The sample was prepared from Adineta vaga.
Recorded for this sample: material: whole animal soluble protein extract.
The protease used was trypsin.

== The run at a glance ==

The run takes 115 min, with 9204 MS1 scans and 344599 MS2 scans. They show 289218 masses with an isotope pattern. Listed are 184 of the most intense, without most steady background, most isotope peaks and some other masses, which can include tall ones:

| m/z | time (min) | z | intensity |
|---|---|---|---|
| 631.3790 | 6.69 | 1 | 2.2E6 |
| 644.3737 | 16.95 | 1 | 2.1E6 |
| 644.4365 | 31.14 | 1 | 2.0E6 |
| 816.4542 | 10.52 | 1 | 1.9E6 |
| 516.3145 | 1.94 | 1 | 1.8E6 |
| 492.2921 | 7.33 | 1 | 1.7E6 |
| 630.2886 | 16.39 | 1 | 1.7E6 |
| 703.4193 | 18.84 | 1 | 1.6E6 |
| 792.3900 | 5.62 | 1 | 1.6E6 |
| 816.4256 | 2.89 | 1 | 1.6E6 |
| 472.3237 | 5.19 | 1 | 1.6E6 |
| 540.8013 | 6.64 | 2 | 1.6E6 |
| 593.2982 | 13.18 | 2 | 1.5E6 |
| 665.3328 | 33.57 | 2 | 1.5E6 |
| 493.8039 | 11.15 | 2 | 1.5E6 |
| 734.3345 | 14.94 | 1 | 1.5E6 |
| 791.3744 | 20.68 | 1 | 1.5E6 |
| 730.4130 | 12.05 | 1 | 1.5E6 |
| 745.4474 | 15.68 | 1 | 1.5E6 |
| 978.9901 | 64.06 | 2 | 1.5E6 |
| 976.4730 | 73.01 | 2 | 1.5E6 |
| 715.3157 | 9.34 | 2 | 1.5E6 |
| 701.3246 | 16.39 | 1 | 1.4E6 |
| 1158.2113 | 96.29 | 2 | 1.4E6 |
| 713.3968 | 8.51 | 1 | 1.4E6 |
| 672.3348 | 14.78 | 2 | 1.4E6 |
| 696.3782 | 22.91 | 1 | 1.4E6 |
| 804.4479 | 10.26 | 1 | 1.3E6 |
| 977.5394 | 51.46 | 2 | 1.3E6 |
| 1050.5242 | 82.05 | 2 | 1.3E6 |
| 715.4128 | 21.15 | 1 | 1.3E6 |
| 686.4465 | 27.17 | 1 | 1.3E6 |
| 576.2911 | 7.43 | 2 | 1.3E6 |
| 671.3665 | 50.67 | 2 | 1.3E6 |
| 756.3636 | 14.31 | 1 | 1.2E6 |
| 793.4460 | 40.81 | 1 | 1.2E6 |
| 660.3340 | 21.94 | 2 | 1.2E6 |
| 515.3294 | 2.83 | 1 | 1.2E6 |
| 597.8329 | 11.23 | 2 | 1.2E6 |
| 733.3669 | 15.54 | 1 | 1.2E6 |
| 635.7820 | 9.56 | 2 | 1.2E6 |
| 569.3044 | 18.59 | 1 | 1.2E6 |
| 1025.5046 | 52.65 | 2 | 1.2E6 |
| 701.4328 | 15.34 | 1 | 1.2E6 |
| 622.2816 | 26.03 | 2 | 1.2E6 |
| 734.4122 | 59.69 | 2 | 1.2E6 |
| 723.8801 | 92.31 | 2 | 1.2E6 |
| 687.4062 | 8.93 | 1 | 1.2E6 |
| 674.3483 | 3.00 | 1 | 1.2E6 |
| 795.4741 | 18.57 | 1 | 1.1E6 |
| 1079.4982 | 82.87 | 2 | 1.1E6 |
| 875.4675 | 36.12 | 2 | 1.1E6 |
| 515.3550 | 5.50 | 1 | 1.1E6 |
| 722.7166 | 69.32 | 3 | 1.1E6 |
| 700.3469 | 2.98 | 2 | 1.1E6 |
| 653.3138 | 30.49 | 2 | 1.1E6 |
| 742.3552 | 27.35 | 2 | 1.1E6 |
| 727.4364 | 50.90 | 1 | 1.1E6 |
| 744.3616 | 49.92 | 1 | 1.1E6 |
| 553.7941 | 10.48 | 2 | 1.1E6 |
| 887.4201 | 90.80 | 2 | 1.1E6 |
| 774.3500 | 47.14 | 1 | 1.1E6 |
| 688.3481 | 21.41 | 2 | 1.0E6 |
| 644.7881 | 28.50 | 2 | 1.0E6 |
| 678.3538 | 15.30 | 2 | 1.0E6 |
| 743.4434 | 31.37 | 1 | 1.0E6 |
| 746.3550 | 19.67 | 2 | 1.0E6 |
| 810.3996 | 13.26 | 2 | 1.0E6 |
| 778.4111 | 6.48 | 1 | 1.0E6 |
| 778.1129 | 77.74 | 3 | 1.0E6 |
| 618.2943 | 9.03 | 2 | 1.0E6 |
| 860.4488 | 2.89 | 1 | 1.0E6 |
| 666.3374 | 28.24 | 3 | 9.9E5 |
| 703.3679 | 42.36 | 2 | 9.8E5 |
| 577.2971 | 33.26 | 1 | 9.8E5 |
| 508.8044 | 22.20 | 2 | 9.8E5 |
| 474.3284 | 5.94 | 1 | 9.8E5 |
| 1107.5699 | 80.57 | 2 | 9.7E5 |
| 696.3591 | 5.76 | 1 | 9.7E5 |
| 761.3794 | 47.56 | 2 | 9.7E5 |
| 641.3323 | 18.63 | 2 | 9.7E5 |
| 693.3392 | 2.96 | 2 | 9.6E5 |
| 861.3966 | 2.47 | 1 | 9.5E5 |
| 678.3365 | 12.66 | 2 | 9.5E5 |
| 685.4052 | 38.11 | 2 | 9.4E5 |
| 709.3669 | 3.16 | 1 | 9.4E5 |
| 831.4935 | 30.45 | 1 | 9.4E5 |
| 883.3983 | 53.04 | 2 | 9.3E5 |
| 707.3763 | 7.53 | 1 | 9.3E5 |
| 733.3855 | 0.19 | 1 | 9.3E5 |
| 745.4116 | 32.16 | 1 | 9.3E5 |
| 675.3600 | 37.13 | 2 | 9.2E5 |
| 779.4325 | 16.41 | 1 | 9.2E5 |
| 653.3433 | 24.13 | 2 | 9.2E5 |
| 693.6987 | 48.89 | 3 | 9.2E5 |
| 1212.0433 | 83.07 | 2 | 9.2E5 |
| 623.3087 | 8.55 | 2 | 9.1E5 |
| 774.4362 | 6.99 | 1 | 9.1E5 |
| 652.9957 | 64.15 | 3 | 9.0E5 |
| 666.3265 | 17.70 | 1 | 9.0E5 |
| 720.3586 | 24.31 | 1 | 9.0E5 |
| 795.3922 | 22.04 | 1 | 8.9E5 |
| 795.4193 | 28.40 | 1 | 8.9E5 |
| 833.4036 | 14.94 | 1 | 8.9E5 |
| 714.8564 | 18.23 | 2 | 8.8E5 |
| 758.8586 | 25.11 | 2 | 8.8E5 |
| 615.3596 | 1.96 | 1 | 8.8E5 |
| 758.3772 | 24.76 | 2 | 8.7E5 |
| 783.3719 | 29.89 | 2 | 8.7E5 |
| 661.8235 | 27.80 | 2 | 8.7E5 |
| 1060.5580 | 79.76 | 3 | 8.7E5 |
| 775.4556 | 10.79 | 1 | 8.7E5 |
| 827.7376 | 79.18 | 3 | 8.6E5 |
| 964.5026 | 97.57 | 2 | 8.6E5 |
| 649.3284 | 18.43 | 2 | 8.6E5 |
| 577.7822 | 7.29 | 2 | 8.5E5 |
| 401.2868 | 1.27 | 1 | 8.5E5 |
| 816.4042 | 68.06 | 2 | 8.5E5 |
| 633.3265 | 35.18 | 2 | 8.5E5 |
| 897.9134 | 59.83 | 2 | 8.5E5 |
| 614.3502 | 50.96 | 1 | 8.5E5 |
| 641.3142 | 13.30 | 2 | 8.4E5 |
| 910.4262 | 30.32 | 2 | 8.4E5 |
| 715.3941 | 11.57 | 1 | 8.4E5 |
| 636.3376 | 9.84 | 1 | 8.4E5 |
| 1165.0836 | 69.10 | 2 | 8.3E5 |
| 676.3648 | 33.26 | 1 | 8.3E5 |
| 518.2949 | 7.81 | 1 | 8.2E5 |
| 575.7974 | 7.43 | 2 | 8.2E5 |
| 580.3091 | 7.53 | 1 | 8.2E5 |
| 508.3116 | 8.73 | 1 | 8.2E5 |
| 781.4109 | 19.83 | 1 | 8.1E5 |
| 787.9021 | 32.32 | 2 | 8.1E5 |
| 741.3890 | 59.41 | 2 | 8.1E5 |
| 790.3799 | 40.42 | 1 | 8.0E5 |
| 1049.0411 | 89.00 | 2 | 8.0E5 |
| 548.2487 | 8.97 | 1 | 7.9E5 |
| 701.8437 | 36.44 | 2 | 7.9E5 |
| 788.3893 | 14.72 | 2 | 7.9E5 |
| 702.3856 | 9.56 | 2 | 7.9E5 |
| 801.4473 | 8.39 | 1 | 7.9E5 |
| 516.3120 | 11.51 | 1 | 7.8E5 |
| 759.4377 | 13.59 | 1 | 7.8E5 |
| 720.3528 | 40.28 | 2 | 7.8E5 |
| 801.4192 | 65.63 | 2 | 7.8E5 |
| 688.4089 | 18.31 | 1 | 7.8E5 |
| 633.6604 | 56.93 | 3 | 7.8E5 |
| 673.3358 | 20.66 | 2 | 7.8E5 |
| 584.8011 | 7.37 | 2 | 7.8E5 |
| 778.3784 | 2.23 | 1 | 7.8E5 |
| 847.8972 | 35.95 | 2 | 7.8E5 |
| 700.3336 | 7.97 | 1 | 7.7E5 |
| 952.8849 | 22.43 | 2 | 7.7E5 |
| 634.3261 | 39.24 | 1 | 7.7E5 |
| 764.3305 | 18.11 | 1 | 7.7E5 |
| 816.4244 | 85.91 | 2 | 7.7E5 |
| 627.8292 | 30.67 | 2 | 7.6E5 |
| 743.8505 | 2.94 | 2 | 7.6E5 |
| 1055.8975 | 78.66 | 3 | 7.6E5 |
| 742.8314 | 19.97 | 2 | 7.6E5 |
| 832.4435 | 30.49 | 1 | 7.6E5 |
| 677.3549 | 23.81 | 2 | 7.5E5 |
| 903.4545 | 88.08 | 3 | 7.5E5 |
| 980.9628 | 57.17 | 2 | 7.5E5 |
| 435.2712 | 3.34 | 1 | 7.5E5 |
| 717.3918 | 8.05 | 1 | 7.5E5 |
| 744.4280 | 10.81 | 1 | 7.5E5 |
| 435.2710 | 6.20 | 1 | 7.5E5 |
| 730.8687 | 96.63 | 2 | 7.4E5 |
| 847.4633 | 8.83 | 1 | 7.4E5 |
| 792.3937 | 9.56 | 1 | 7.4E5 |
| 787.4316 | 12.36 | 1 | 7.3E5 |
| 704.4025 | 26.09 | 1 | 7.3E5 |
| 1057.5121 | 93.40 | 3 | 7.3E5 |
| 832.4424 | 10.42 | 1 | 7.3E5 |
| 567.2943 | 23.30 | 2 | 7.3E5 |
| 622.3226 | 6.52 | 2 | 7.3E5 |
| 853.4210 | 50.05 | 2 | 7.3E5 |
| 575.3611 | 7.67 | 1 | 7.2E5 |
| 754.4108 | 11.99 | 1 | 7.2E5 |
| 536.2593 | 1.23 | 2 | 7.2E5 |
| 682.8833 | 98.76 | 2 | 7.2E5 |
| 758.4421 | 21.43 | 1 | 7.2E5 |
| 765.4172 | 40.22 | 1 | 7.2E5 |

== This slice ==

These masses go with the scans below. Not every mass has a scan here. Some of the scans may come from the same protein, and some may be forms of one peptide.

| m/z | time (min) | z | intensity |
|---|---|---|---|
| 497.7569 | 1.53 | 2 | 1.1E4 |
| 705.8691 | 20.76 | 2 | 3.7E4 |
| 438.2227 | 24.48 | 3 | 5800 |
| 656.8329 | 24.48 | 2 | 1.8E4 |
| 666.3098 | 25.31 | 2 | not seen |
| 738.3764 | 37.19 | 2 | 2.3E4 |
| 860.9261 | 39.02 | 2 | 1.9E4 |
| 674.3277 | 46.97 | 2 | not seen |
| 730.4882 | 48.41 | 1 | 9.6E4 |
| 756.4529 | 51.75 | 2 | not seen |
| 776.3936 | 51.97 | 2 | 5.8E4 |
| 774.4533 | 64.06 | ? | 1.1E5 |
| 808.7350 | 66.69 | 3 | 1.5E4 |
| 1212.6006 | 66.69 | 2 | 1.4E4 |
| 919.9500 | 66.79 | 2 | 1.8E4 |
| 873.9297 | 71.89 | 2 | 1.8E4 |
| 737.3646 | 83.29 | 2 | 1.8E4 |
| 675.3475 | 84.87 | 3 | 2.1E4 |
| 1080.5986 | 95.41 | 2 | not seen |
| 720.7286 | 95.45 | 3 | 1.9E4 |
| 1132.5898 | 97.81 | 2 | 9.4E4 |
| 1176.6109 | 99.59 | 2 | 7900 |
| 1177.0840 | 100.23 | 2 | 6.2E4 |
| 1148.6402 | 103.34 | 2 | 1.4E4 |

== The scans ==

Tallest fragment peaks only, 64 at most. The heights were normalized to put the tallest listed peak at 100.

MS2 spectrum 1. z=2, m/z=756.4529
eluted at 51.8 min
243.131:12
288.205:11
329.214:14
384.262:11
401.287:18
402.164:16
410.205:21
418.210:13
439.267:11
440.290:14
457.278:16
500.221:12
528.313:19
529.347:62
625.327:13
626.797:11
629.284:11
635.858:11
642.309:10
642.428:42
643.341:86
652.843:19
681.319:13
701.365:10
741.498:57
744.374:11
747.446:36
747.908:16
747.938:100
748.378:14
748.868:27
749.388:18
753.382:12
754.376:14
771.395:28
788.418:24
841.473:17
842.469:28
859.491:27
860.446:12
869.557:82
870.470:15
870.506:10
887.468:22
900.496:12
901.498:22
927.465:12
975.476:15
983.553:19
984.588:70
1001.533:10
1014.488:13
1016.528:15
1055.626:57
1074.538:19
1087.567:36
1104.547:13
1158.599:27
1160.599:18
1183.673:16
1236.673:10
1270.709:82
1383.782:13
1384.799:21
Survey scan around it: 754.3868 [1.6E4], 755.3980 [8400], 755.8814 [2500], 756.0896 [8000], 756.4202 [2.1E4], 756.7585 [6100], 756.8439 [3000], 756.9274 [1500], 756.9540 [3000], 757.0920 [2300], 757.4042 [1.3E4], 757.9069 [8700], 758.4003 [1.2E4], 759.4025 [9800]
Assignments: 288.205 (y2), 401.287 (y3), 529.347 (y4), 642.428 (y5), 741.498 (y6), 869.557 (y7), 984.588 (y8), 1055.626 (y9), 1183.673 (y10), 1270.709 (y11), 635.858 (y11++), 1383.782 (y12), 329.214 (b3), 457.278 (b4), 528.313 (b5), 643.341 (b6), 771.395 (b7), 870.470 (b8), 983.553 (b9), 384.262 (y3-NH3), 439.267 (b4-H2O), 625.327 (b6-H2O), 753.382 (b7-H2O), 754.376 (b7-NH3), 842.469 (a8), 747.446 (parent-H2O++), 747.938 (parent-NH3++), 402.164 (internal SQAD)
Candidates:
1. KLSQADQVIQILR [confident, 99%]
Protein: AAA+ ATPase domain-containing protein (EDS130_LOCUS31296, A0A815EEB3, Adineta ricciae)

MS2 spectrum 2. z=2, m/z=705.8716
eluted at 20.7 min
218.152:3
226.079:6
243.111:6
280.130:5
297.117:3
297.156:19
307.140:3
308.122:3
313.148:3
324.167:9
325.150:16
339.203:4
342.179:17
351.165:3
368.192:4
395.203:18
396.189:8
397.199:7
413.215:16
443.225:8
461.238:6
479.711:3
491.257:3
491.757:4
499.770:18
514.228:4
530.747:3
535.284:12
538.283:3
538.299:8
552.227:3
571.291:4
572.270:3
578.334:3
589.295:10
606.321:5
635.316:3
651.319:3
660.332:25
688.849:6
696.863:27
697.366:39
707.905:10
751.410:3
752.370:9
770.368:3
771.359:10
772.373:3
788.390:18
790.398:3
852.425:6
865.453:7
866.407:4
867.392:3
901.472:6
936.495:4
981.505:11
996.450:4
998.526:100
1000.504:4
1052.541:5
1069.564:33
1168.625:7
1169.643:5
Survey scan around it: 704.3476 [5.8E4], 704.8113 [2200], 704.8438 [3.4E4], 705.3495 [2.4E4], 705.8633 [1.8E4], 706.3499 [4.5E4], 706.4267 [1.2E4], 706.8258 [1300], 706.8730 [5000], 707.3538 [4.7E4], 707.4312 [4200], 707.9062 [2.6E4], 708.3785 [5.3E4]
Assignments: 218.152 (y2), 461.238 (y4), 589.295 (y5), 660.332 (y6), 788.390 (y7), 901.472 (y8), 998.526 (y9), 499.770 (y9++), 1069.564 (y10), 535.284 (y10++), 1168.625 (y11), 243.111 (b2), 342.179 (b3), 413.215 (b4), 751.410 (b7), 443.225 (y4-H2O), 571.291 (y5-H2O), 572.270 (y5-NH3), 771.359 (y7-NH3), 981.505 (y9-NH3), 491.257 (y9-NH3++), 1052.541 (y10-NH3), 226.079 (b2-NH3), 324.167 (b3-H2O), 325.150 (b3-NH3), 395.203 (b4-H2O), 396.189 (b4-NH3), 606.321 (b6-NH3), 696.863 (parent-H2O++), 697.366 (parent-NH3++), 339.203 (internal PLQ), 538.299 (internal PLQAQ)
Candidates:
1. QNVAPLQAQENAK [confident, 99%]
Protein: AAA+ ATPase domain-containing protein (EDS130_LOCUS31296, A0A815EEB3, Adineta ricciae)

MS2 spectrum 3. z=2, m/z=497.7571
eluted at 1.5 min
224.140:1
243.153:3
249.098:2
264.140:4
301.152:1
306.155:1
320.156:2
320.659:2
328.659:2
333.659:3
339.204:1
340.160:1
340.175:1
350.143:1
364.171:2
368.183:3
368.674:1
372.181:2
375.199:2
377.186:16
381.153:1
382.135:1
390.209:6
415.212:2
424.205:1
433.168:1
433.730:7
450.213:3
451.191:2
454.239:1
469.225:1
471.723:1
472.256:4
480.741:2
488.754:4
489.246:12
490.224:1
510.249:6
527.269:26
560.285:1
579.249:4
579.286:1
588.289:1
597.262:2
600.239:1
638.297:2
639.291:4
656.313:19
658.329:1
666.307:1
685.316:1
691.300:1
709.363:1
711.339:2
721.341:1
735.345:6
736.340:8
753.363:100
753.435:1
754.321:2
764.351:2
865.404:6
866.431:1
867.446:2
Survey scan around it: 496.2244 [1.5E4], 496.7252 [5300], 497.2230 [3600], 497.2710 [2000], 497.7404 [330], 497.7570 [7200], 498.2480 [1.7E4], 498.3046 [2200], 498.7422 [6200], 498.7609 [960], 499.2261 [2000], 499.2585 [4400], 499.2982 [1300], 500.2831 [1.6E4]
Assignments: 390.209 (y3), 527.269 (y4), 264.140 (y4++), 656.313 (y5), 328.659 (y5++), 753.363 (y6), 377.186 (y6++), 433.730 (y7++), 339.204 (b3), 510.249 (y4-NH3), 638.297 (y5-H2O), 639.291 (y5-NH3), 735.345 (y6-H2O), 736.340 (y6-NH3), 368.183 (y6-H2O++), 368.674 (y6-NH3++), 224.140 (b2-H2O), 488.754 (parent-H2O++), 489.246 (parent-NH3++), 451.191 (internal PEHS), 579.249 (internal PEHSQ)
Candidates:
1. QLPEHSQR [confident, 99%]
Protein: AAA+ ATPase domain-containing protein (EDS130_LOCUS31296, A0A815EEB3, Adineta ricciae)

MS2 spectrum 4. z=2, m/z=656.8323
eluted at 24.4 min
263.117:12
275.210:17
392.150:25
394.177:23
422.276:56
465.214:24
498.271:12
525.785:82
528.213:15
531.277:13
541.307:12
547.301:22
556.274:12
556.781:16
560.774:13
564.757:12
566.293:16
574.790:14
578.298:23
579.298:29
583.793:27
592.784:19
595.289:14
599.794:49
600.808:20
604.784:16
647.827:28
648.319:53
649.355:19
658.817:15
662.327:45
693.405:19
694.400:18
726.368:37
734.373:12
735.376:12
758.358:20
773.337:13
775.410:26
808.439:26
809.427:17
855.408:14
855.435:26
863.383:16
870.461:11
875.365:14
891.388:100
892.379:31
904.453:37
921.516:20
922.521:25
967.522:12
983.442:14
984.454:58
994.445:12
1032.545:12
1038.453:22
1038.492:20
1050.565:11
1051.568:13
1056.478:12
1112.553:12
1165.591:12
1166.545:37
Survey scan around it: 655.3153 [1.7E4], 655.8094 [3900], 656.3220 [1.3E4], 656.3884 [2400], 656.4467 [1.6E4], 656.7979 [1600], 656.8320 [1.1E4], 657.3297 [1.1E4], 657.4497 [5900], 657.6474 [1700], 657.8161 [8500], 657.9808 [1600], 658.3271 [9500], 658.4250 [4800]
Assignments: 275.210 (y2), 422.276 (y3), 693.405 (y5), 808.439 (y6), 921.516 (y7), 1050.565 (y8), 525.785 (y8++), 1165.591 (y9), 392.150 (b3), 891.388 (b7), 1038.453 (b8), 1166.545 (b9), 1032.545 (y8-H2O), 574.790 (y9-NH3++), 758.358 (b6-H2O), 647.827 (parent-H2O++), 648.319 (parent-NH3++), 547.301 (internal RDFK), 1051.568 (y8 13C)
Candidates:
1. FDEIDRDFKK [confident, 99%]
Protein: AAA+ ATPase domain-containing protein (EDS130_LOCUS31296, A0A815EEB3, Adineta ricciae)

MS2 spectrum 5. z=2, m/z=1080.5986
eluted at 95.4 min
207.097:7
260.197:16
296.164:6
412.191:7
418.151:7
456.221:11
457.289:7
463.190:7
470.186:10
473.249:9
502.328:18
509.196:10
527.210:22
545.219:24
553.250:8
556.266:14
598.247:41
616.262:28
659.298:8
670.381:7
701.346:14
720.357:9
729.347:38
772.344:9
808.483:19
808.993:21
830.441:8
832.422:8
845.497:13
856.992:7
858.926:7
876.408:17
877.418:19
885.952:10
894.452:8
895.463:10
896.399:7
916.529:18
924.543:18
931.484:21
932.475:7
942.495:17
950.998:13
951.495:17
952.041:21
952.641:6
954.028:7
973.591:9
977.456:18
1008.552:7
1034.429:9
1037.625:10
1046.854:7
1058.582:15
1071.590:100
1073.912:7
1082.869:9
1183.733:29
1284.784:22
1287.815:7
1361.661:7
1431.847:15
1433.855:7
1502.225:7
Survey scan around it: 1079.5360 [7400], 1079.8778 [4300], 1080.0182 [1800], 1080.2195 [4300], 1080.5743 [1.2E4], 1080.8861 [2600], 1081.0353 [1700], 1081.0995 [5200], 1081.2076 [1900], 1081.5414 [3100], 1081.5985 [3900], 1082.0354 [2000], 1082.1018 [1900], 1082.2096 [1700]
Assignments: 260.197 (y2), 502.328 (y4), 845.497 (y7), 973.591 (y8), 1183.733 (y10), 1284.784 (y11), 1431.847 (y12), 808.483 (y14++), 916.529 (y16++), 952.041 (y17++), 545.219 (b5), 616.262 (b6), 729.347 (b7), 876.408 (b8), 977.456 (b9), 894.452 (b16++), 950.998 (b17++), 856.992 (y15-H2O++), 527.210 (b5-H2O), 598.247 (b6-H2O), 885.952 (b16-NH3++), 942.495 (b17-NH3++), 701.346 (a7), 1071.590 (parent-H2O++), 951.495 (b17++ 13C)
Candidates:
1. EQATDALFTPLKETIELLK [confident, 99%]
Protein: AAA+ ATPase domain-containing protein (EDS130_LOCUS31296, A0A815EEB3, Adineta ricciae)

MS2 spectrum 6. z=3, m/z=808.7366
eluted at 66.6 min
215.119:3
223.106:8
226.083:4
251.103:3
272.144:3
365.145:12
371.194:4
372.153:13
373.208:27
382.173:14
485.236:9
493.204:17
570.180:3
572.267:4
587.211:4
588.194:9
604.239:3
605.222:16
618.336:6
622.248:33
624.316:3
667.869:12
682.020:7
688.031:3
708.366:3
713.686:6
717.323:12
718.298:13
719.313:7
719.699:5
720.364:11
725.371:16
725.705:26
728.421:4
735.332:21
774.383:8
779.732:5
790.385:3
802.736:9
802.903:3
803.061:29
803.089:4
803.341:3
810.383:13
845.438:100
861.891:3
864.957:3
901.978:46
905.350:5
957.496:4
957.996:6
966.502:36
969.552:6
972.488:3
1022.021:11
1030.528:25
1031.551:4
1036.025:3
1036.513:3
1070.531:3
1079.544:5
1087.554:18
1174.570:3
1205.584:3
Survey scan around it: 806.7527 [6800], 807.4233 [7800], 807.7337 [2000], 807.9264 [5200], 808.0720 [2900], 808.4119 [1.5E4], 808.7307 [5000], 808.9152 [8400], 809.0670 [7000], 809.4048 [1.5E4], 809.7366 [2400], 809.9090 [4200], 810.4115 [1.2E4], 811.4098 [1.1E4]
Assignments: 373.208 (y3), 728.421 (y6), 969.552 (y8), 618.336 (y10++), 667.869 (y11++), 845.438 (y14++), 901.978 (y15++), 966.502 (y16++), 1030.528 (y17++), 1087.554 (y18++), 725.371 (y18+++), 251.103 (b2), 365.145 (b3), 493.204 (b4), 622.248 (b5), 735.332 (b6), 957.496 (y16-H2O++), 957.996 (y16-NH3++), 1022.021 (y17-NH3++), 604.239 (b5-H2O), 605.222 (b5-NH3), 717.323 (b6-H2O), 718.298 (b6-NH3), 719.313 (b12-H2O++), 223.106 (a2), 802.736 (parent-H2O+++), 803.061 (parent-NH3+++), 371.194 (internal QEL), 372.153 (internal NQE), 485.236 (internal NQEL), 725.705 (y18+++ 13C)
Candidates:
1. SYNQELPEEVHEQLEILPEK [confident, 99%]
Protein: AAA+ ATPase domain-containing protein (EDS130_LOCUS31296, A0A815EEB3, Adineta ricciae)

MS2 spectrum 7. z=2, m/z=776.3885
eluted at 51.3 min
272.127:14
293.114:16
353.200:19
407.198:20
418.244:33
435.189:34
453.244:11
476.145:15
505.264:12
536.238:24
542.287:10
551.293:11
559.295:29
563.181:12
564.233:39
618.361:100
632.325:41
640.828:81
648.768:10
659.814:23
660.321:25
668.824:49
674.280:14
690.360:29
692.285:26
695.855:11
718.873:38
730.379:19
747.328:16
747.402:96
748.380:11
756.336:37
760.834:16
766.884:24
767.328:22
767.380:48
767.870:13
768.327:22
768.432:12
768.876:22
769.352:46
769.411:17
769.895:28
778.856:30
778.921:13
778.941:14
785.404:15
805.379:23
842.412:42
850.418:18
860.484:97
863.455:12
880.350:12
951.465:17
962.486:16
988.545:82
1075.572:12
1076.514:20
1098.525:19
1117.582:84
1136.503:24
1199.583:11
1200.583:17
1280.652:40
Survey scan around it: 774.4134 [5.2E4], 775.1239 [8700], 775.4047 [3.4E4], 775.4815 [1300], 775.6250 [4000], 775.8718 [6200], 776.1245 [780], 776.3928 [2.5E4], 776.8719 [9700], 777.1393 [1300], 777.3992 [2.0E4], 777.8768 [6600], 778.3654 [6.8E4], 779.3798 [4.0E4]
Assignments: 418.244 (y3), 618.361 (y5), 747.402 (y6), 860.484 (y7), 988.545 (y8), 1117.582 (y9), 559.295 (y9++), 1280.652 (y10), 640.828 (y10++), 690.360 (y11++), 718.873 (y12++), 272.127 (b3), 435.189 (b4), 564.233 (b5), 692.285 (b6), 805.379 (b7), 730.379 (y6-NH3), 632.325 (y10-NH3++), 674.280 (b6-H2O), 536.238 (a5), 767.380 (parent-H2O++), 767.870 (parent-NH3++), 293.114 (internal YE)
Candidates:
1. DGVYEQLESIKN[Deamidated]R [confident, 98%]
Protein: AAA+ ATPase domain-containing protein (EDS130_LOCUS31296, A0A815EEB3, Adineta ricciae)

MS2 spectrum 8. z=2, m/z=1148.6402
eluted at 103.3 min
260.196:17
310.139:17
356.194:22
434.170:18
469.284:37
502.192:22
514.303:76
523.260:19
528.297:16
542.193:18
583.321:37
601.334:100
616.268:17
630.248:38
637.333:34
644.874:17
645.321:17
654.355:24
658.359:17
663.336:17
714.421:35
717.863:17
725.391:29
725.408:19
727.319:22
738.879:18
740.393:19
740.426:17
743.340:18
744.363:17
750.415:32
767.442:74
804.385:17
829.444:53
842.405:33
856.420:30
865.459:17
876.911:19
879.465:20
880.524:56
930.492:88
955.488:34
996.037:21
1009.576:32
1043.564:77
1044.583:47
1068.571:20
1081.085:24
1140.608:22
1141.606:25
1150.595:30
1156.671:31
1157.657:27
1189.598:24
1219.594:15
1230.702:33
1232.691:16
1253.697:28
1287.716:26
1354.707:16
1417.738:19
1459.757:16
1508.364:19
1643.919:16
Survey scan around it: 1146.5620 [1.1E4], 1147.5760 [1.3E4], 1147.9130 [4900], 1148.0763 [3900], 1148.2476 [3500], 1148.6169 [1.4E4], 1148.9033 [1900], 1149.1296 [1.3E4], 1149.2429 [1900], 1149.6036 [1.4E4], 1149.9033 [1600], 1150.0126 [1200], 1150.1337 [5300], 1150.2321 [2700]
Assignments: 514.303 (y4), 601.334 (y5), 714.421 (y6), 829.444 (y7), 930.492 (y8), 1043.564 (y9), 1156.671 (y10), 1287.716 (y11), 356.194 (b4), 469.284 (b5), 583.321 (b6), 654.355 (b7), 767.442 (b8), 880.524 (b9), 1009.576 (b10), 1140.608 (b11), 1253.697 (b12), 637.333 (b7-NH3), 750.415 (b8-NH3), 1141.606 (b11 13C)
Candidates:
1. AVGQLNALIEMLLTDISPLER [confident, 99%]
Protein: AAA+ ATPase domain-containing protein (EDS130_LOCUS31296, A0A815EEB3, Adineta ricciae)

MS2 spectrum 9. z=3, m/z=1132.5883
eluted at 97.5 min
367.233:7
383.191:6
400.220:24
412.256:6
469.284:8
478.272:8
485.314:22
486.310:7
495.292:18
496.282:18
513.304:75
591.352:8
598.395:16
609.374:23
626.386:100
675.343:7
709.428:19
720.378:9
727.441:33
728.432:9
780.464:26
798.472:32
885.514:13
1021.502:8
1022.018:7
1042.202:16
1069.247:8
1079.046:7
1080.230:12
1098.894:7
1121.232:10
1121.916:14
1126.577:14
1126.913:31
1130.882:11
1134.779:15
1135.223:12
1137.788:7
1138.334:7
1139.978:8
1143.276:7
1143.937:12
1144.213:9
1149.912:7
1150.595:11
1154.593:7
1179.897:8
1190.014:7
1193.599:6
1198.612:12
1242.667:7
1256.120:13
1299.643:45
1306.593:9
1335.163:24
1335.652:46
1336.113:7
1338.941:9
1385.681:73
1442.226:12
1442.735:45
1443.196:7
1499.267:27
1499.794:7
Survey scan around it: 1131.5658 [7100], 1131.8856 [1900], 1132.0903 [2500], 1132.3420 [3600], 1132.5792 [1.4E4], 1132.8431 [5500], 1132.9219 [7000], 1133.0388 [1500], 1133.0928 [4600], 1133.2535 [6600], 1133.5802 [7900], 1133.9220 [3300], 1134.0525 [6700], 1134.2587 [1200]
Assignments: 720.378 (y6), 1198.612 (y20++), 1256.120 (y21++), 1299.643 (y22++), 1335.163 (y23++), 1385.681 (y24++), 1442.226 (y25++), 1042.202 (y27+++), 400.220 (b4), 513.304 (b5), 626.386 (b6), 727.441 (b7), 798.472 (b8), 885.514 (b9), 1242.667 (b12), 383.191 (b4-NH3), 495.292 (b5-H2O), 496.282 (b5-NH3), 709.428 (b7-H2O), 780.464 (b8-H2O), 598.395 (a6), 1126.577 (parent-H2O+++), 1126.913 (parent-NH3+++), 412.256 (internal GIQL)
Candidates:
1. TGIQLLTASDELIETLEDHQVQLQNMLQSK [fairly confident, 90%]
Protein: AAA+ ATPase domain-containing protein (EDS130_LOCUS31296, A0A815EEB3, Adineta ricciae)

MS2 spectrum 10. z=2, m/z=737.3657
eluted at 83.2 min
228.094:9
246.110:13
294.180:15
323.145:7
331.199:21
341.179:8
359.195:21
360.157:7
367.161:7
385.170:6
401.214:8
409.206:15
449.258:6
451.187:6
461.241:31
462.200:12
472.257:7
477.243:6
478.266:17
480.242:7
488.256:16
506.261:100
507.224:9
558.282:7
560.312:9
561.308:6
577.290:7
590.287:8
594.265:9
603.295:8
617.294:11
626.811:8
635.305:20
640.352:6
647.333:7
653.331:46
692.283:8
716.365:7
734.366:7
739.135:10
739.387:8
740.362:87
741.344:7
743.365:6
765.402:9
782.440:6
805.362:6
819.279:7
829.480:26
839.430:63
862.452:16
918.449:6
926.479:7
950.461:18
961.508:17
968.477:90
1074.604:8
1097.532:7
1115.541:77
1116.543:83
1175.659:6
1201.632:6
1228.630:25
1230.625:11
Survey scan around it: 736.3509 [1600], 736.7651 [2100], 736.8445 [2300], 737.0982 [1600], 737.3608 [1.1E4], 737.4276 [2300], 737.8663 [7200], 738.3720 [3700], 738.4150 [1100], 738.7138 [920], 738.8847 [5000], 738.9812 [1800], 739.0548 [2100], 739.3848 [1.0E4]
Assignments: 294.180 (y2), 409.206 (y3), 653.331 (y5), 740.362 (y6), 839.430 (y7), 1115.541 (y9), 558.282 (y9++), 1228.630 (y10), 246.110 (b3), 359.195 (b4), 506.261 (b5), 635.305 (b6), 734.366 (b7), 968.477 (b9), 1097.532 (y9-H2O), 228.094 (b3-H2O), 341.179 (b4-H2O), 488.256 (b5-H2O), 617.294 (b6-H2O), 716.365 (b7-H2O), 950.461 (b9-H2O), 331.199 (a4), 478.266 (a5), 360.157 (internal FPD), 461.241 (internal ALFE), 507.224 (internal FPDF), 1116.543 (y9 13C)
Candidates:
1. SSALFEVSFPDFK [confident, 99%]
Protein: AAA+ ATPase domain-containing protein (EDS130_LOCUS31296, A0A815EEB3, Adineta ricciae)

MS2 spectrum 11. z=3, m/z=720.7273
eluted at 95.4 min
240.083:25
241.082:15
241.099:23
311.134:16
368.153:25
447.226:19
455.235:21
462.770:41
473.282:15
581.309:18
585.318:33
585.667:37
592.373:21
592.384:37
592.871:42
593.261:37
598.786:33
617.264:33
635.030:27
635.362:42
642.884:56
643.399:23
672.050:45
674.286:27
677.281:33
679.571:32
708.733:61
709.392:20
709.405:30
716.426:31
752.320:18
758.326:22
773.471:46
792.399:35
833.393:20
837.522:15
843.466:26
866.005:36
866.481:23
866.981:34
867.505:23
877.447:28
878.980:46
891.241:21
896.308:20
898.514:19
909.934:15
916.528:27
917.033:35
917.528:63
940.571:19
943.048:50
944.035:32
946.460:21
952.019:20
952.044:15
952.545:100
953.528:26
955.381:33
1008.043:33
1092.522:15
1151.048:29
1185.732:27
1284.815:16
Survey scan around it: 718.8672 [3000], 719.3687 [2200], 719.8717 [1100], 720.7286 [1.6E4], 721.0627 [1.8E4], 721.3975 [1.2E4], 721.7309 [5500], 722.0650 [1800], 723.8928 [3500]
Assignments: 592.373 (y10++), 642.884 (y11++), 716.426 (y12++), 866.005 (y15++), 916.528 (y16++), 952.044 (y17++), 635.030 (y17+++), 943.048 (y17-H2O++), 241.082 (b2-NH3), 311.134 (b3-H2O), 635.362 (y17+++ 13C), 917.033 (y16++ 13C), 917.528 (y16++ 13C2)
Candidates:
1. EQATDALFTPLKETIELLK [fairly confident, 90%]
Protein: AAA+ ATPase domain-containing protein (EDS130_LOCUS31296, A0A815EEB3, Adineta ricciae)

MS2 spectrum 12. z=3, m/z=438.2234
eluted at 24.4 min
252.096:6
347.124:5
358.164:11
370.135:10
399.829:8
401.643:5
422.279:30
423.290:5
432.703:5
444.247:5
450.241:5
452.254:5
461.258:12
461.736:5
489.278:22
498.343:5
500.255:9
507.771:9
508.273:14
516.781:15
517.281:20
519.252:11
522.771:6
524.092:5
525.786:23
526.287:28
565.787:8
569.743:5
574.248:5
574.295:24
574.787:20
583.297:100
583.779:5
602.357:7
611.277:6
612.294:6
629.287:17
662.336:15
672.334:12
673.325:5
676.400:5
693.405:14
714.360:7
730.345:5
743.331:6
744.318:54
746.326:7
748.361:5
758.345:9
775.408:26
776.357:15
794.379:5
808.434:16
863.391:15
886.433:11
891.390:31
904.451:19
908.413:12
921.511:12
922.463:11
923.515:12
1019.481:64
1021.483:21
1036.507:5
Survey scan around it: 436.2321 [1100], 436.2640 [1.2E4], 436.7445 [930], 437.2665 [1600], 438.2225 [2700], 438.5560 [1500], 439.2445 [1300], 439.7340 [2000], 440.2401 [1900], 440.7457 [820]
Same neutral mass as scan 4, at another charge and at about the same time. The peaks in common include scan 4's b7, y3, y5, y6, y7 and y8++.
Assignments: 422.279 (y3), 693.405 (y5), 808.434 (y6), 921.511 (y7), 461.258 (y7++), 525.786 (y8++), 583.297 (y9++), 776.357 (b6), 891.390 (b7), 583.779 (b9++), 452.254 (y7-H2O++), 516.781 (y8-H2O++), 574.295 (y9-H2O++), 574.787 (y9-NH3++), 758.345 (b6-H2O), 748.361 (a6), 863.391 (a7), 358.164 (internal DEI), 526.287 (y8++ 13C)
Candidates:
1. FDEIDRDFKK [confident, 99%]
Protein: AAA+ ATPase domain-containing protein (EDS130_LOCUS31296, A0A815EEB3, Adineta ricciae)

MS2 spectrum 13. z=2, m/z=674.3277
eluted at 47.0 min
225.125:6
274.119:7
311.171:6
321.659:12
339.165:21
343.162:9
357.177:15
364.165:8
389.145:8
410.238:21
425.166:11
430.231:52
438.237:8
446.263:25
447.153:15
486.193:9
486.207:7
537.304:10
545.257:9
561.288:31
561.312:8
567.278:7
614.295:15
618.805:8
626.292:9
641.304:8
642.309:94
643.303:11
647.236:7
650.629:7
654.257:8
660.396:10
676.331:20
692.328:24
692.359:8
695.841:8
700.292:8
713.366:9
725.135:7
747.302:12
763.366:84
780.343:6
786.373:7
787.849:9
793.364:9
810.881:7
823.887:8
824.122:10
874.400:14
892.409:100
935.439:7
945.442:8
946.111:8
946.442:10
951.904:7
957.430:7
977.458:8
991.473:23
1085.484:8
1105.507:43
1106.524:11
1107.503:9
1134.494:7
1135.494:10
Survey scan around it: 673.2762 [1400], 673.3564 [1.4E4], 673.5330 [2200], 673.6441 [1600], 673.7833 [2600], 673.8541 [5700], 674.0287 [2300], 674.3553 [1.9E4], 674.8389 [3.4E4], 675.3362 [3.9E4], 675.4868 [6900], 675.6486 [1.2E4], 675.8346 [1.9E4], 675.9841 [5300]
Assignments: 446.263 (y4), 561.288 (y5), 692.328 (y6), 763.366 (y7), 892.409 (y8), 991.473 (y9), 357.177 (b3), 874.400 (y8-H2O), 225.125 (b2-H2O), 339.165 (b3-H2O), 438.237 (b4-H2O), 567.278 (b5-H2O), 343.162 (internal NVE), 447.153 (internal EAMD)
Candidates:
1. EINVEAMDAEVK [confident, 99%]
Protein: AAA+ ATPase domain-containing protein (EDS130_LOCUS31296, A0A815EEB3, Adineta ricciae)

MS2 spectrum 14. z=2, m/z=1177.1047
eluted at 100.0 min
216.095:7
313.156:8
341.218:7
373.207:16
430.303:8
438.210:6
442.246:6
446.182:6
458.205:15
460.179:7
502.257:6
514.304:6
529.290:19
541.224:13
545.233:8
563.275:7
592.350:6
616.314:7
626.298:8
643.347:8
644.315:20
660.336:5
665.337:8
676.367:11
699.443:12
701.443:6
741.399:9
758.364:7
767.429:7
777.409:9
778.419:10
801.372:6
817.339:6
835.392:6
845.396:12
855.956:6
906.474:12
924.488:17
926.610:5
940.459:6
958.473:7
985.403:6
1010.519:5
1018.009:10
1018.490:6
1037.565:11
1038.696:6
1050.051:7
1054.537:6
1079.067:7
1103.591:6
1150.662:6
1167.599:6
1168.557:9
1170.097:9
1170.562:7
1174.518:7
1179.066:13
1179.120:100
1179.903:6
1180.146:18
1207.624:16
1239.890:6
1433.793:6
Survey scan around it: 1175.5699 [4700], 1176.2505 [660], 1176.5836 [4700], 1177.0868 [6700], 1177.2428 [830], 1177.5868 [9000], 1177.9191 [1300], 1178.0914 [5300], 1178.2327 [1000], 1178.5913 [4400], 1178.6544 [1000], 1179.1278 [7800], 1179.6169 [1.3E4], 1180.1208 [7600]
Assignments: 373.207 (y3), 643.347 (y6), 758.364 (y7), 845.396 (y8), 958.473 (y9), 458.205 (b3), 644.315 (b5), 1054.537 (b9), 1167.599 (b10), 940.459 (y9-H2O), 626.298 (b5-H2O), 616.314 (a5)
Candidates:
1. FYFVSPAELLDILSN[Deamidated]GNVPEK [leaning, 80%]
2. FYFVSPAELLDILSNGN[Deamidated]VPEK [doubtful, 10%]
Localization is not certain.
Protein: AAA+ ATPase domain-containing protein (EDS130_LOCUS31296, A0A815EEB3, Adineta ricciae)

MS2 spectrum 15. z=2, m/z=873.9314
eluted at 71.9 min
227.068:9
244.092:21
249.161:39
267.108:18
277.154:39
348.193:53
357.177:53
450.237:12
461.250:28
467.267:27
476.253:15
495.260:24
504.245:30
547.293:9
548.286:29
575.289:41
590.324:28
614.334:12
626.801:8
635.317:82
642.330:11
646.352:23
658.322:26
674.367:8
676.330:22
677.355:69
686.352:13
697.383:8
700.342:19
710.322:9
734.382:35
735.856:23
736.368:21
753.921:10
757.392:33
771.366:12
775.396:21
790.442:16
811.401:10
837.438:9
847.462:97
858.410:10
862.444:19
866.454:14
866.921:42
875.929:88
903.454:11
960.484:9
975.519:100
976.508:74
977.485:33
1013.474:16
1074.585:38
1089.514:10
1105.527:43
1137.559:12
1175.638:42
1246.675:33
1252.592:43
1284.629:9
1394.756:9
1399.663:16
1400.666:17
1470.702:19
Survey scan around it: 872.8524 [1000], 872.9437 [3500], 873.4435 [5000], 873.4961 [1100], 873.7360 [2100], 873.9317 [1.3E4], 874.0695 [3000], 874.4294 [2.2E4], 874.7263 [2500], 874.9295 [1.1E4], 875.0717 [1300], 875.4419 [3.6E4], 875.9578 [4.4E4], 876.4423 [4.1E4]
Assignments: 461.250 (y3), 548.286 (y4), 635.317 (y5), 734.382 (y6), 862.444 (y7), 1105.527 (y9), 1252.592 (y10), 626.801 (y10++), 1399.663 (y11), 700.342 (y11++), 1470.702 (y12), 735.856 (y12++), 277.154 (b2), 348.193 (b3), 495.260 (b4), 642.330 (b5), 771.366 (b6), 1013.474 (b8), 249.161 (a2), 467.267 (a4), 614.334 (a5), 1400.666 (y11 13C)
Candidates:
1. YIAFFENQVSSWQK [confident, 99%]
Protein: AAA+ ATPase domain-containing protein (EDS130_LOCUS31296, A0A815EEB3, Adineta ricciae)

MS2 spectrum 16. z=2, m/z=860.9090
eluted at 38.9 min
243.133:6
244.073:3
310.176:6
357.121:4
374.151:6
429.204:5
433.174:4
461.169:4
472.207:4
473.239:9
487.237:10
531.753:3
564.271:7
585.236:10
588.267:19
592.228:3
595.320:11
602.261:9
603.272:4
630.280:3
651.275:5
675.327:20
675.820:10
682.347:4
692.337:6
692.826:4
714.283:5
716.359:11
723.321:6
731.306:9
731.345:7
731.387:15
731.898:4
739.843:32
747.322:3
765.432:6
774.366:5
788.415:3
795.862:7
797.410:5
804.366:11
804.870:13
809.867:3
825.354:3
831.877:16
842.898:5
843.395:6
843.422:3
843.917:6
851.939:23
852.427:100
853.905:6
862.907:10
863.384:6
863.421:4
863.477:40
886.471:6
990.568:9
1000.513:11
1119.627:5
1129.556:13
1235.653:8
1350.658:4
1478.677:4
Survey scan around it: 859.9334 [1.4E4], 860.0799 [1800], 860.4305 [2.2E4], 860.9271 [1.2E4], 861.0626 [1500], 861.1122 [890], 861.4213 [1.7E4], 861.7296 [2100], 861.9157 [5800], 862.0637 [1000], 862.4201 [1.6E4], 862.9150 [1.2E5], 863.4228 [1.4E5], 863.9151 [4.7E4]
Assignments: 310.176 (y2), 473.239 (y3), 588.267 (y4), 716.359 (y5), 886.471 (y7), 1000.513 (y8), 1129.556 (y9), 675.327 (y11++), 1478.677 (y12), 739.843 (y12++), 804.366 (y13++), 243.133 (b2), 429.204 (b4), 731.345 (y12-NH3++), 795.862 (y13-NH3++), 804.870 (y13++ 13C)
Candidates:
1. IEEGYENGLKDYYK [confident, 99%]
Protein: AAA+ ATPase domain-containing protein (EDS130_LOCUS31296, A0A815EEB3, Adineta ricciae)
Another precursor seems to contribute: QMNLDEKPAVYSVAR [z=2] - 374.151 (b3), 487.237 (b4), 595.320 (y5), 602.261 (b5), 731.306 (b6), 990.568 (y9)

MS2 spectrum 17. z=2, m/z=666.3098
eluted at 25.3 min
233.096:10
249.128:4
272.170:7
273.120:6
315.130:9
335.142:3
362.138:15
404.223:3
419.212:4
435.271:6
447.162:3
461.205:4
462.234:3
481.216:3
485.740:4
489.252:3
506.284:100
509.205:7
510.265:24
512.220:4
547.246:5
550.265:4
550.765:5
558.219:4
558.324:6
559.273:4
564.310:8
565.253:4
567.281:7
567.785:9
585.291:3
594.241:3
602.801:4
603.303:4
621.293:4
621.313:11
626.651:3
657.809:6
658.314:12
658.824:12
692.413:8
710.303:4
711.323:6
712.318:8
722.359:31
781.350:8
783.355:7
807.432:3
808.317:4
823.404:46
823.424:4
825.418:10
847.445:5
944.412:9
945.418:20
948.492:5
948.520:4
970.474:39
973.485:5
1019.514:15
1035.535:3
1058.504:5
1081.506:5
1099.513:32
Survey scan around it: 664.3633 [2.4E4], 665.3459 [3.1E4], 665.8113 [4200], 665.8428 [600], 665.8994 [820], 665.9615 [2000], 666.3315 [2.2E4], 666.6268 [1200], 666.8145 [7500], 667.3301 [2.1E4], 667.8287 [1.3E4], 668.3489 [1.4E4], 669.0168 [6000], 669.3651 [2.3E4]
Assignments: 272.170 (y2), 506.284 (y4), 621.313 (y5), 722.359 (y6), 823.404 (y7), 970.474 (y8), 485.740 (y8++), 1099.513 (y9), 550.265 (y9++), 233.096 (b2), 362.138 (b3), 509.205 (b4), 489.252 (y4-NH3), 603.303 (y5-H2O), 1081.506 (y9-H2O), 808.317 (b7-H2O)
Candidates:
1. TMEFTTDPHPR [confident, 99%]
Protein: AAA+ ATPase domain-containing protein (EDS130_LOCUS31296, A0A815EEB3, Adineta ricciae)

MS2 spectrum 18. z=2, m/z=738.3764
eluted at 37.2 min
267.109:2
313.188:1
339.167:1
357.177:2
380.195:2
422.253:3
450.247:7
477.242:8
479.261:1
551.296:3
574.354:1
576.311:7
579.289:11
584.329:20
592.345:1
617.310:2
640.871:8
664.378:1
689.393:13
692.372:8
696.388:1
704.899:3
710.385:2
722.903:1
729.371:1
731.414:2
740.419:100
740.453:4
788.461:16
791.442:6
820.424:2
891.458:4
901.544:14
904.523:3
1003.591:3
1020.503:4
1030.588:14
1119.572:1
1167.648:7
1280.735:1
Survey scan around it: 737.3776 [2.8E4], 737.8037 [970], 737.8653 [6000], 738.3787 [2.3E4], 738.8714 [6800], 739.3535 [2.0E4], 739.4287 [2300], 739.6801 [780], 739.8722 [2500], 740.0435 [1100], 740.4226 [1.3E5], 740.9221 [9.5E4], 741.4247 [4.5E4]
Compared with scan 13, this peptide measures about 128.10 Da heavier. Recurring here: scan 13's b3. Shifted by that mass: that scan's y4 to 574.354 (y5 here), y6 to 820.424 (y7 here), y7 to 891.458 (y8 here), y8 to 1020.503 (y9 here), y9 to 1119.572 (y10 here).
Assignments: 574.354 (y5), 820.424 (y7), 891.458 (y8), 1020.503 (y9), 1119.572 (y10), 617.310 (y11++), 357.177 (b3), 339.167 (b3-H2O), 729.371 (parent-H2O++)
Candidates:
1. EINVEAMDAEVKK [fairly confident, 90%]
Protein: AAA+ ATPase domain-containing protein (EDS130_LOCUS31296, A0A815EEB3, Adineta ricciae)

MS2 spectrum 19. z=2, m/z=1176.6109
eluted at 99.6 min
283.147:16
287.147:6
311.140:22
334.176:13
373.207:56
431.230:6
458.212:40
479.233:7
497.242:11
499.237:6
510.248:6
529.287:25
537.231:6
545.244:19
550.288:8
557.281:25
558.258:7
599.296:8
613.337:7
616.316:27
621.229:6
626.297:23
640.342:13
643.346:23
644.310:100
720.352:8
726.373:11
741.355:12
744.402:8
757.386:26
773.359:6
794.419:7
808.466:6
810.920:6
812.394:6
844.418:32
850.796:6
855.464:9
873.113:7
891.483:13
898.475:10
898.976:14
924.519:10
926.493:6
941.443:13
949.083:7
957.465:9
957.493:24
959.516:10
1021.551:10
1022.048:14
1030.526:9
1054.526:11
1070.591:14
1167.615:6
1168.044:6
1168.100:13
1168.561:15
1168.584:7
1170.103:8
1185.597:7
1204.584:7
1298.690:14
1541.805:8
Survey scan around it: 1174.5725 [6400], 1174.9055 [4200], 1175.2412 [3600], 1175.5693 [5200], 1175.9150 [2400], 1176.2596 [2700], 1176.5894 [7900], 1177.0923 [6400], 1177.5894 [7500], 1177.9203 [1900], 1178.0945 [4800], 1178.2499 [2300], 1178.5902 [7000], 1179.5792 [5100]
Assignments: 373.207 (y3), 643.346 (y6), 757.386 (y7), 844.418 (y8), 957.493 (y9), 1070.591 (y10), 1185.597 (y11), 1298.690 (y12), 898.475 (y17++), 1021.551 (y19++), 311.140 (b2), 458.212 (b3), 557.281 (b4), 644.310 (b5), 741.355 (b6), 812.394 (b7), 941.443 (b8), 1054.526 (b9), 1167.615 (b10), 1168.584 (y11-NH3), 626.297 (b5-H2O), 283.147 (a2), 616.316 (a5), 1168.100 (parent-NH3++), 334.176 (internal FVS), 431.230 (internal FVSP), 497.242 (internal YFVS), 898.976 (y17++ 13C), 1022.048 (y19++ 13C)
Candidates:
1. FYFVSPAELLDILSNGNVPEK [confident, 99%]
Protein: AAA+ ATPase domain-containing protein (EDS130_LOCUS31296, A0A815EEB3, Adineta ricciae)

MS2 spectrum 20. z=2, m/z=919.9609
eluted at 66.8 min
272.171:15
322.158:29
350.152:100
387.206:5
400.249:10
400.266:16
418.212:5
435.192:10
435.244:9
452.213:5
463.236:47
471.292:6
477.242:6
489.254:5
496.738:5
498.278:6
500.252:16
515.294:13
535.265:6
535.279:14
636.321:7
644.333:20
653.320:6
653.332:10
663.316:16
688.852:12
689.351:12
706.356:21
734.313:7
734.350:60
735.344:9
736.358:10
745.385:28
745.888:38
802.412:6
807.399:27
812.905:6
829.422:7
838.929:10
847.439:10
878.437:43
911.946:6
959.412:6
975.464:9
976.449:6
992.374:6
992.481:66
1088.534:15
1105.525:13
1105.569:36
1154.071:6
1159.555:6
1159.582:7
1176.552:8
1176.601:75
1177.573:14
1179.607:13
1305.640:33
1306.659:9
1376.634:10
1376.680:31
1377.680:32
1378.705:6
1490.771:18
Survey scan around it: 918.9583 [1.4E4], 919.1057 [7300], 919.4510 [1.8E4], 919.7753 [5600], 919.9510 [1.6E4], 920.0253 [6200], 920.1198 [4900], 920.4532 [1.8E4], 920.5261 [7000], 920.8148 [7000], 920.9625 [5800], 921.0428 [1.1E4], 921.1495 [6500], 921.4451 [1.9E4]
Assignments: 272.171 (y2), 400.266 (y3), 515.294 (y4), 644.333 (y5), 807.399 (y6), 878.437 (y7), 992.481 (y8), 496.738 (y8++), 1105.569 (y9), 1176.601 (y10), 1305.640 (y11), 653.320 (y11++), 1376.680 (y12), 688.852 (y12++), 745.385 (y13++), 350.152 (b2), 463.236 (b3), 663.316 (b5), 734.350 (b6), 847.439 (b7), 975.464 (y8-NH3), 1088.534 (y9-NH3), 1159.582 (y10-NH3), 829.422 (b7-H2O), 1177.573 (b10-H2O), 322.158 (a2), 435.244 (a3), 706.356 (a6), 500.252 (internal WLAE), 689.351 (y12++ 13C), 745.888 (y13++ 13C), 1377.680 (y12 13C)
Candidates:
1. YWLAEAINAYEDKPR [confident, 99%]
Protein: AAA+ ATPase domain-containing protein (EDS130_LOCUS31296, A0A815EEB3, Adineta ricciae)

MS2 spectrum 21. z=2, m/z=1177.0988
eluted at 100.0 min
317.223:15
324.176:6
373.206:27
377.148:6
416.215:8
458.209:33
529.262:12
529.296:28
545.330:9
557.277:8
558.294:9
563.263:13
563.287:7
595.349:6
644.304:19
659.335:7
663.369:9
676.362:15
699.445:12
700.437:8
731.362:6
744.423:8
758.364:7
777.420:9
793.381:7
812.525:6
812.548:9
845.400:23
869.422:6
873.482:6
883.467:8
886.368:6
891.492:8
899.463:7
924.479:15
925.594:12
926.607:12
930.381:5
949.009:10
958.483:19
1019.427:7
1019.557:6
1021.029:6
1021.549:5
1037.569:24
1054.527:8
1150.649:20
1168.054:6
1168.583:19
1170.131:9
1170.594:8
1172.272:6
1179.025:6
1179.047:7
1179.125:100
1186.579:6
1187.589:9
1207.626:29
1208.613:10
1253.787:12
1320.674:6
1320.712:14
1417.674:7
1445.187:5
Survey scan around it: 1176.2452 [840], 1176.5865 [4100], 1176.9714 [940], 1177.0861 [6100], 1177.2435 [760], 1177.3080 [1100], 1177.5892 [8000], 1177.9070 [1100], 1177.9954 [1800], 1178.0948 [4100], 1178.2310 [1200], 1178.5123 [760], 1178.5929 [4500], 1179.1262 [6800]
Against scan 19, this peptide measures about 0.98 Da heavier. Shared peaks include that scan's b3, b4, b5, b9 and y3. Shifted by that mass: that scan's y7 to 758.364, y8 to 845.400, y9 to 958.483, y11 to 1186.579.
Assignments: 373.206 (y3), 758.364 (y7), 845.400 (y8), 958.483 (y9), 1186.579 (y11), 458.209 (b3), 557.277 (b4), 644.304 (b5), 1054.527 (b9), 1168.583 (parent-NH3++)
Candidates:
1. FYFVSPAELLDILSN[Deamidated]GNVPEK [leaning, 70%]
2. FYFVSPAELLDILSNGN[Deamidated]VPEK [doubtful, 15%]
Localization is not certain.
Protein: AAA+ ATPase domain-containing protein (EDS130_LOCUS31296, A0A815EEB3, Adineta ricciae)

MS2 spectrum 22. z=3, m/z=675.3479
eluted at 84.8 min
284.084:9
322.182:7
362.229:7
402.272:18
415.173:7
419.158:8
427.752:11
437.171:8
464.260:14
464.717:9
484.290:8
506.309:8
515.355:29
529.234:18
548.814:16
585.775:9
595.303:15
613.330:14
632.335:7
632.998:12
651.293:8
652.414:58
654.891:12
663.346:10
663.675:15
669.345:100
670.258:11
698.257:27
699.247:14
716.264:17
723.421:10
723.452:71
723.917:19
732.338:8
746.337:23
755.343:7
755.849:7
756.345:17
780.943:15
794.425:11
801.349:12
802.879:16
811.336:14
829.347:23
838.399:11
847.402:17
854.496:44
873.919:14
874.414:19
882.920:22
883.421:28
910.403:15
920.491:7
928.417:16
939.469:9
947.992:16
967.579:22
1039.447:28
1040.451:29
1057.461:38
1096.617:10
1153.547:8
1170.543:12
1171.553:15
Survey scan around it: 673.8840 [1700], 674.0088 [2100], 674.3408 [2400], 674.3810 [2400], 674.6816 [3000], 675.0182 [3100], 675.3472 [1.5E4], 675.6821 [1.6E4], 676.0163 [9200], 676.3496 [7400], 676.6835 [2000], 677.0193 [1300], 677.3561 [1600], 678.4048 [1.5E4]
Assignments: 402.272 (y4), 515.355 (y5), 652.414 (y6), 723.452 (y7), 362.229 (y7++), 854.496 (y8), 427.752 (y8++), 967.579 (y9), 484.290 (y9++), 1096.617 (y10), 548.814 (y10++), 654.891 (y12++), 723.421 (y13++), 613.330 (y16+++), 947.992 (y17++), 632.335 (y17+++), 716.264 (b6), 829.347 (b7), 415.173 (b7++), 928.417 (b8), 464.717 (b8++), 1057.461 (b9), 529.234 (b9++), 1170.543 (b10), 585.775 (b10++), 651.293 (b11++), 755.343 (b13++), 847.402 (b15++), 882.920 (b16++), 939.469 (b17++), 284.084 (b3-H2O), 698.257 (b6-H2O), 811.336 (b7-H2O), 910.403 (b8-H2O), 1039.447 (b9-H2O), 746.337 (b13-H2O++), 802.879 (b14-H2O++), 838.399 (b15-H2O++), 873.919 (b16-H2O++), 874.414 (b16-NH3++), 801.349 (a7), 669.345 (parent-H2O+++), 464.260 (internal NHLV), 755.849 (b13++ 13C), 883.421 (b16++ 13C), 1040.451 (b9-H2O 13C), 1171.553 (b10 13C)
Candidates:
1. EGDYNHLVEIMAHLAAIK [confident, 99%]
Protein: AAA+ ATPase domain-containing protein (EDS130_LOCUS31296, A0A815EEB3, Adineta ricciae)

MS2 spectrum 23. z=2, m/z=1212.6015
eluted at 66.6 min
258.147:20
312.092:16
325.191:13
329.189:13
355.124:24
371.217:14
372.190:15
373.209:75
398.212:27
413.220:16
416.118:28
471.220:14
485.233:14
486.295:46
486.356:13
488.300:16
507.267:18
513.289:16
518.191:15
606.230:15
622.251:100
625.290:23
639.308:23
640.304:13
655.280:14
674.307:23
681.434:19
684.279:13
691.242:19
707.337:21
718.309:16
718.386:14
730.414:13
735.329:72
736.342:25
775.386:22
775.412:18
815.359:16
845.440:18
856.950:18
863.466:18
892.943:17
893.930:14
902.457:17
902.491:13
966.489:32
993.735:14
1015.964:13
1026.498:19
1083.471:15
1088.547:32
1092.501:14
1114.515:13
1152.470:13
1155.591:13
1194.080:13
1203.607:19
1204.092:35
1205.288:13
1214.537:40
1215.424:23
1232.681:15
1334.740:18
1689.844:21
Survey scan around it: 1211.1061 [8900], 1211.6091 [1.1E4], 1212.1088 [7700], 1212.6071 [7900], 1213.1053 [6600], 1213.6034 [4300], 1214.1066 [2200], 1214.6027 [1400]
The same neutral mass as scan 6, in a different charge state and at about the same time. Recurring here: scan 6's b5, b6, y3, y14++ and y16++.
Assignments: 373.209 (y3), 486.295 (y4), 1334.740 (y11), 1689.844 (y14), 845.440 (y14++), 966.489 (y16++), 622.251 (b5), 735.329 (b6), 1026.498 (b17++), 258.147 (y2-H2O), 718.309 (b6-NH3), 815.359 (b7-NH3), 655.280 (b11-NH3++), 707.337 (a6), 1203.607 (parent-H2O++), 1204.092 (parent-NH3++), 485.233 (internal NQEL)
Candidates:
1. SYNQELPEEVHEQLEILPEK [fairly confident, 90%]
Protein: AAA+ ATPase domain-containing protein (EDS130_LOCUS31296, A0A815EEB3, Adineta ricciae)

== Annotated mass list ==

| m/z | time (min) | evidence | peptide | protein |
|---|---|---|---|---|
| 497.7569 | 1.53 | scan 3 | QLPEHSQR | AAA+ ATPase domain-containing protein (A0A815EEB3) |
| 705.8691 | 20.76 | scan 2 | QNVAPLQAQENAK | AAA+ ATPase domain-containing protein (A0A815EEB3) |
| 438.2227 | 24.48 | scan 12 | FDEIDRDFKK | AAA+ ATPase domain-containing protein (A0A815EEB3) |
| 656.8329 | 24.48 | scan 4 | FDEIDRDFKK | AAA+ ATPase domain-containing protein (A0A815EEB3) |
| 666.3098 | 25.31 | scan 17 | TMEFTTDPHPR | AAA+ ATPase domain-containing protein (A0A815EEB3) |
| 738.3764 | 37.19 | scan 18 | EINVEAMDAEVKK | AAA+ ATPase domain-containing protein (A0A815EEB3) |
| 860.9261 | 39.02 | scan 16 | IEEGYENGLKDYYK | AAA+ ATPase domain-containing protein (A0A815EEB3) |
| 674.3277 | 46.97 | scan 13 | EINVEAMDAEVK | AAA+ ATPase domain-containing protein (A0A815EEB3) |
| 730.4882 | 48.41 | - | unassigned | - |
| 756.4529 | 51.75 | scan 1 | KLSQADQVIQILR | AAA+ ATPase domain-containing protein (A0A815EEB3) |
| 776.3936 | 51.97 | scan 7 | DGVYEQLESIKN[Deamidated]R | AAA+ ATPase domain-containing protein (A0A815EEB3) |
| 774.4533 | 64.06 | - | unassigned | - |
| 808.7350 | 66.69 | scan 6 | SYNQELPEEVHEQLEILPEK | AAA+ ATPase domain-containing protein (A0A815EEB3) |
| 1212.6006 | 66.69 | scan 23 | SYNQELPEEVHEQLEILPEK | AAA+ ATPase domain-containing protein (A0A815EEB3) |
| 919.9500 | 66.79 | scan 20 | YWLAEAINAYEDKPR | AAA+ ATPase domain-containing protein (A0A815EEB3) |
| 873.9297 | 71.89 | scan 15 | YIAFFENQVSSWQK | AAA+ ATPase domain-containing protein (A0A815EEB3) |
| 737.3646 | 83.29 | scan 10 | SSALFEVSFPDFK | AAA+ ATPase domain-containing protein (A0A815EEB3) |
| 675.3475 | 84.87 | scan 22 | EGDYNHLVEIMAHLAAIK | AAA+ ATPase domain-containing protein (A0A815EEB3) |
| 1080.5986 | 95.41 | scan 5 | EQATDALFTPLKETIELLK | AAA+ ATPase domain-containing protein (A0A815EEB3) |
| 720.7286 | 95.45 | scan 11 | EQATDALFTPLKETIELLK | AAA+ ATPase domain-containing protein (A0A815EEB3) |
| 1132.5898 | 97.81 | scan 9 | TGIQLLTASDELIETLEDHQVQLQNMLQSK | AAA+ ATPase domain-containing protein (A0A815EEB3) |
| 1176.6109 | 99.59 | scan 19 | FYFVSPAELLDILSNGNVPEK | AAA+ ATPase domain-containing protein (A0A815EEB3) |
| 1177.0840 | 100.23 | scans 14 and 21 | FYFVSPAELLDILSN[Deamidated]GNVPEK (site uncertain) | AAA+ ATPase domain-containing protein (A0A815EEB3) |
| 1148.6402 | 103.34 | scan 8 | AVGQLNALIEMLLTDISPLER | AAA+ ATPase domain-containing protein (A0A815EEB3) |

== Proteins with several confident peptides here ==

- Scans 1, 2, 3, 4, 5, 6, 7, 8, 9, 10, 11, 12, 13, 14, 15, 16, 17, 18, 19, 20, 21, 22 and 23: 18 peptides of AAA+ ATPase domain-containing protein (EDS130_LOCUS31296, A0A815EEB3, Adineta ricciae). These scans cover residues 1142-1159, 1162-1200, 1213-1225, 1281-1293, 1329-1341, 1449-1516, 1538-1555, 1573-1585, 1607-1627, 1698-1712, 1743-1756 and 1758-1778 of its 4506 residues.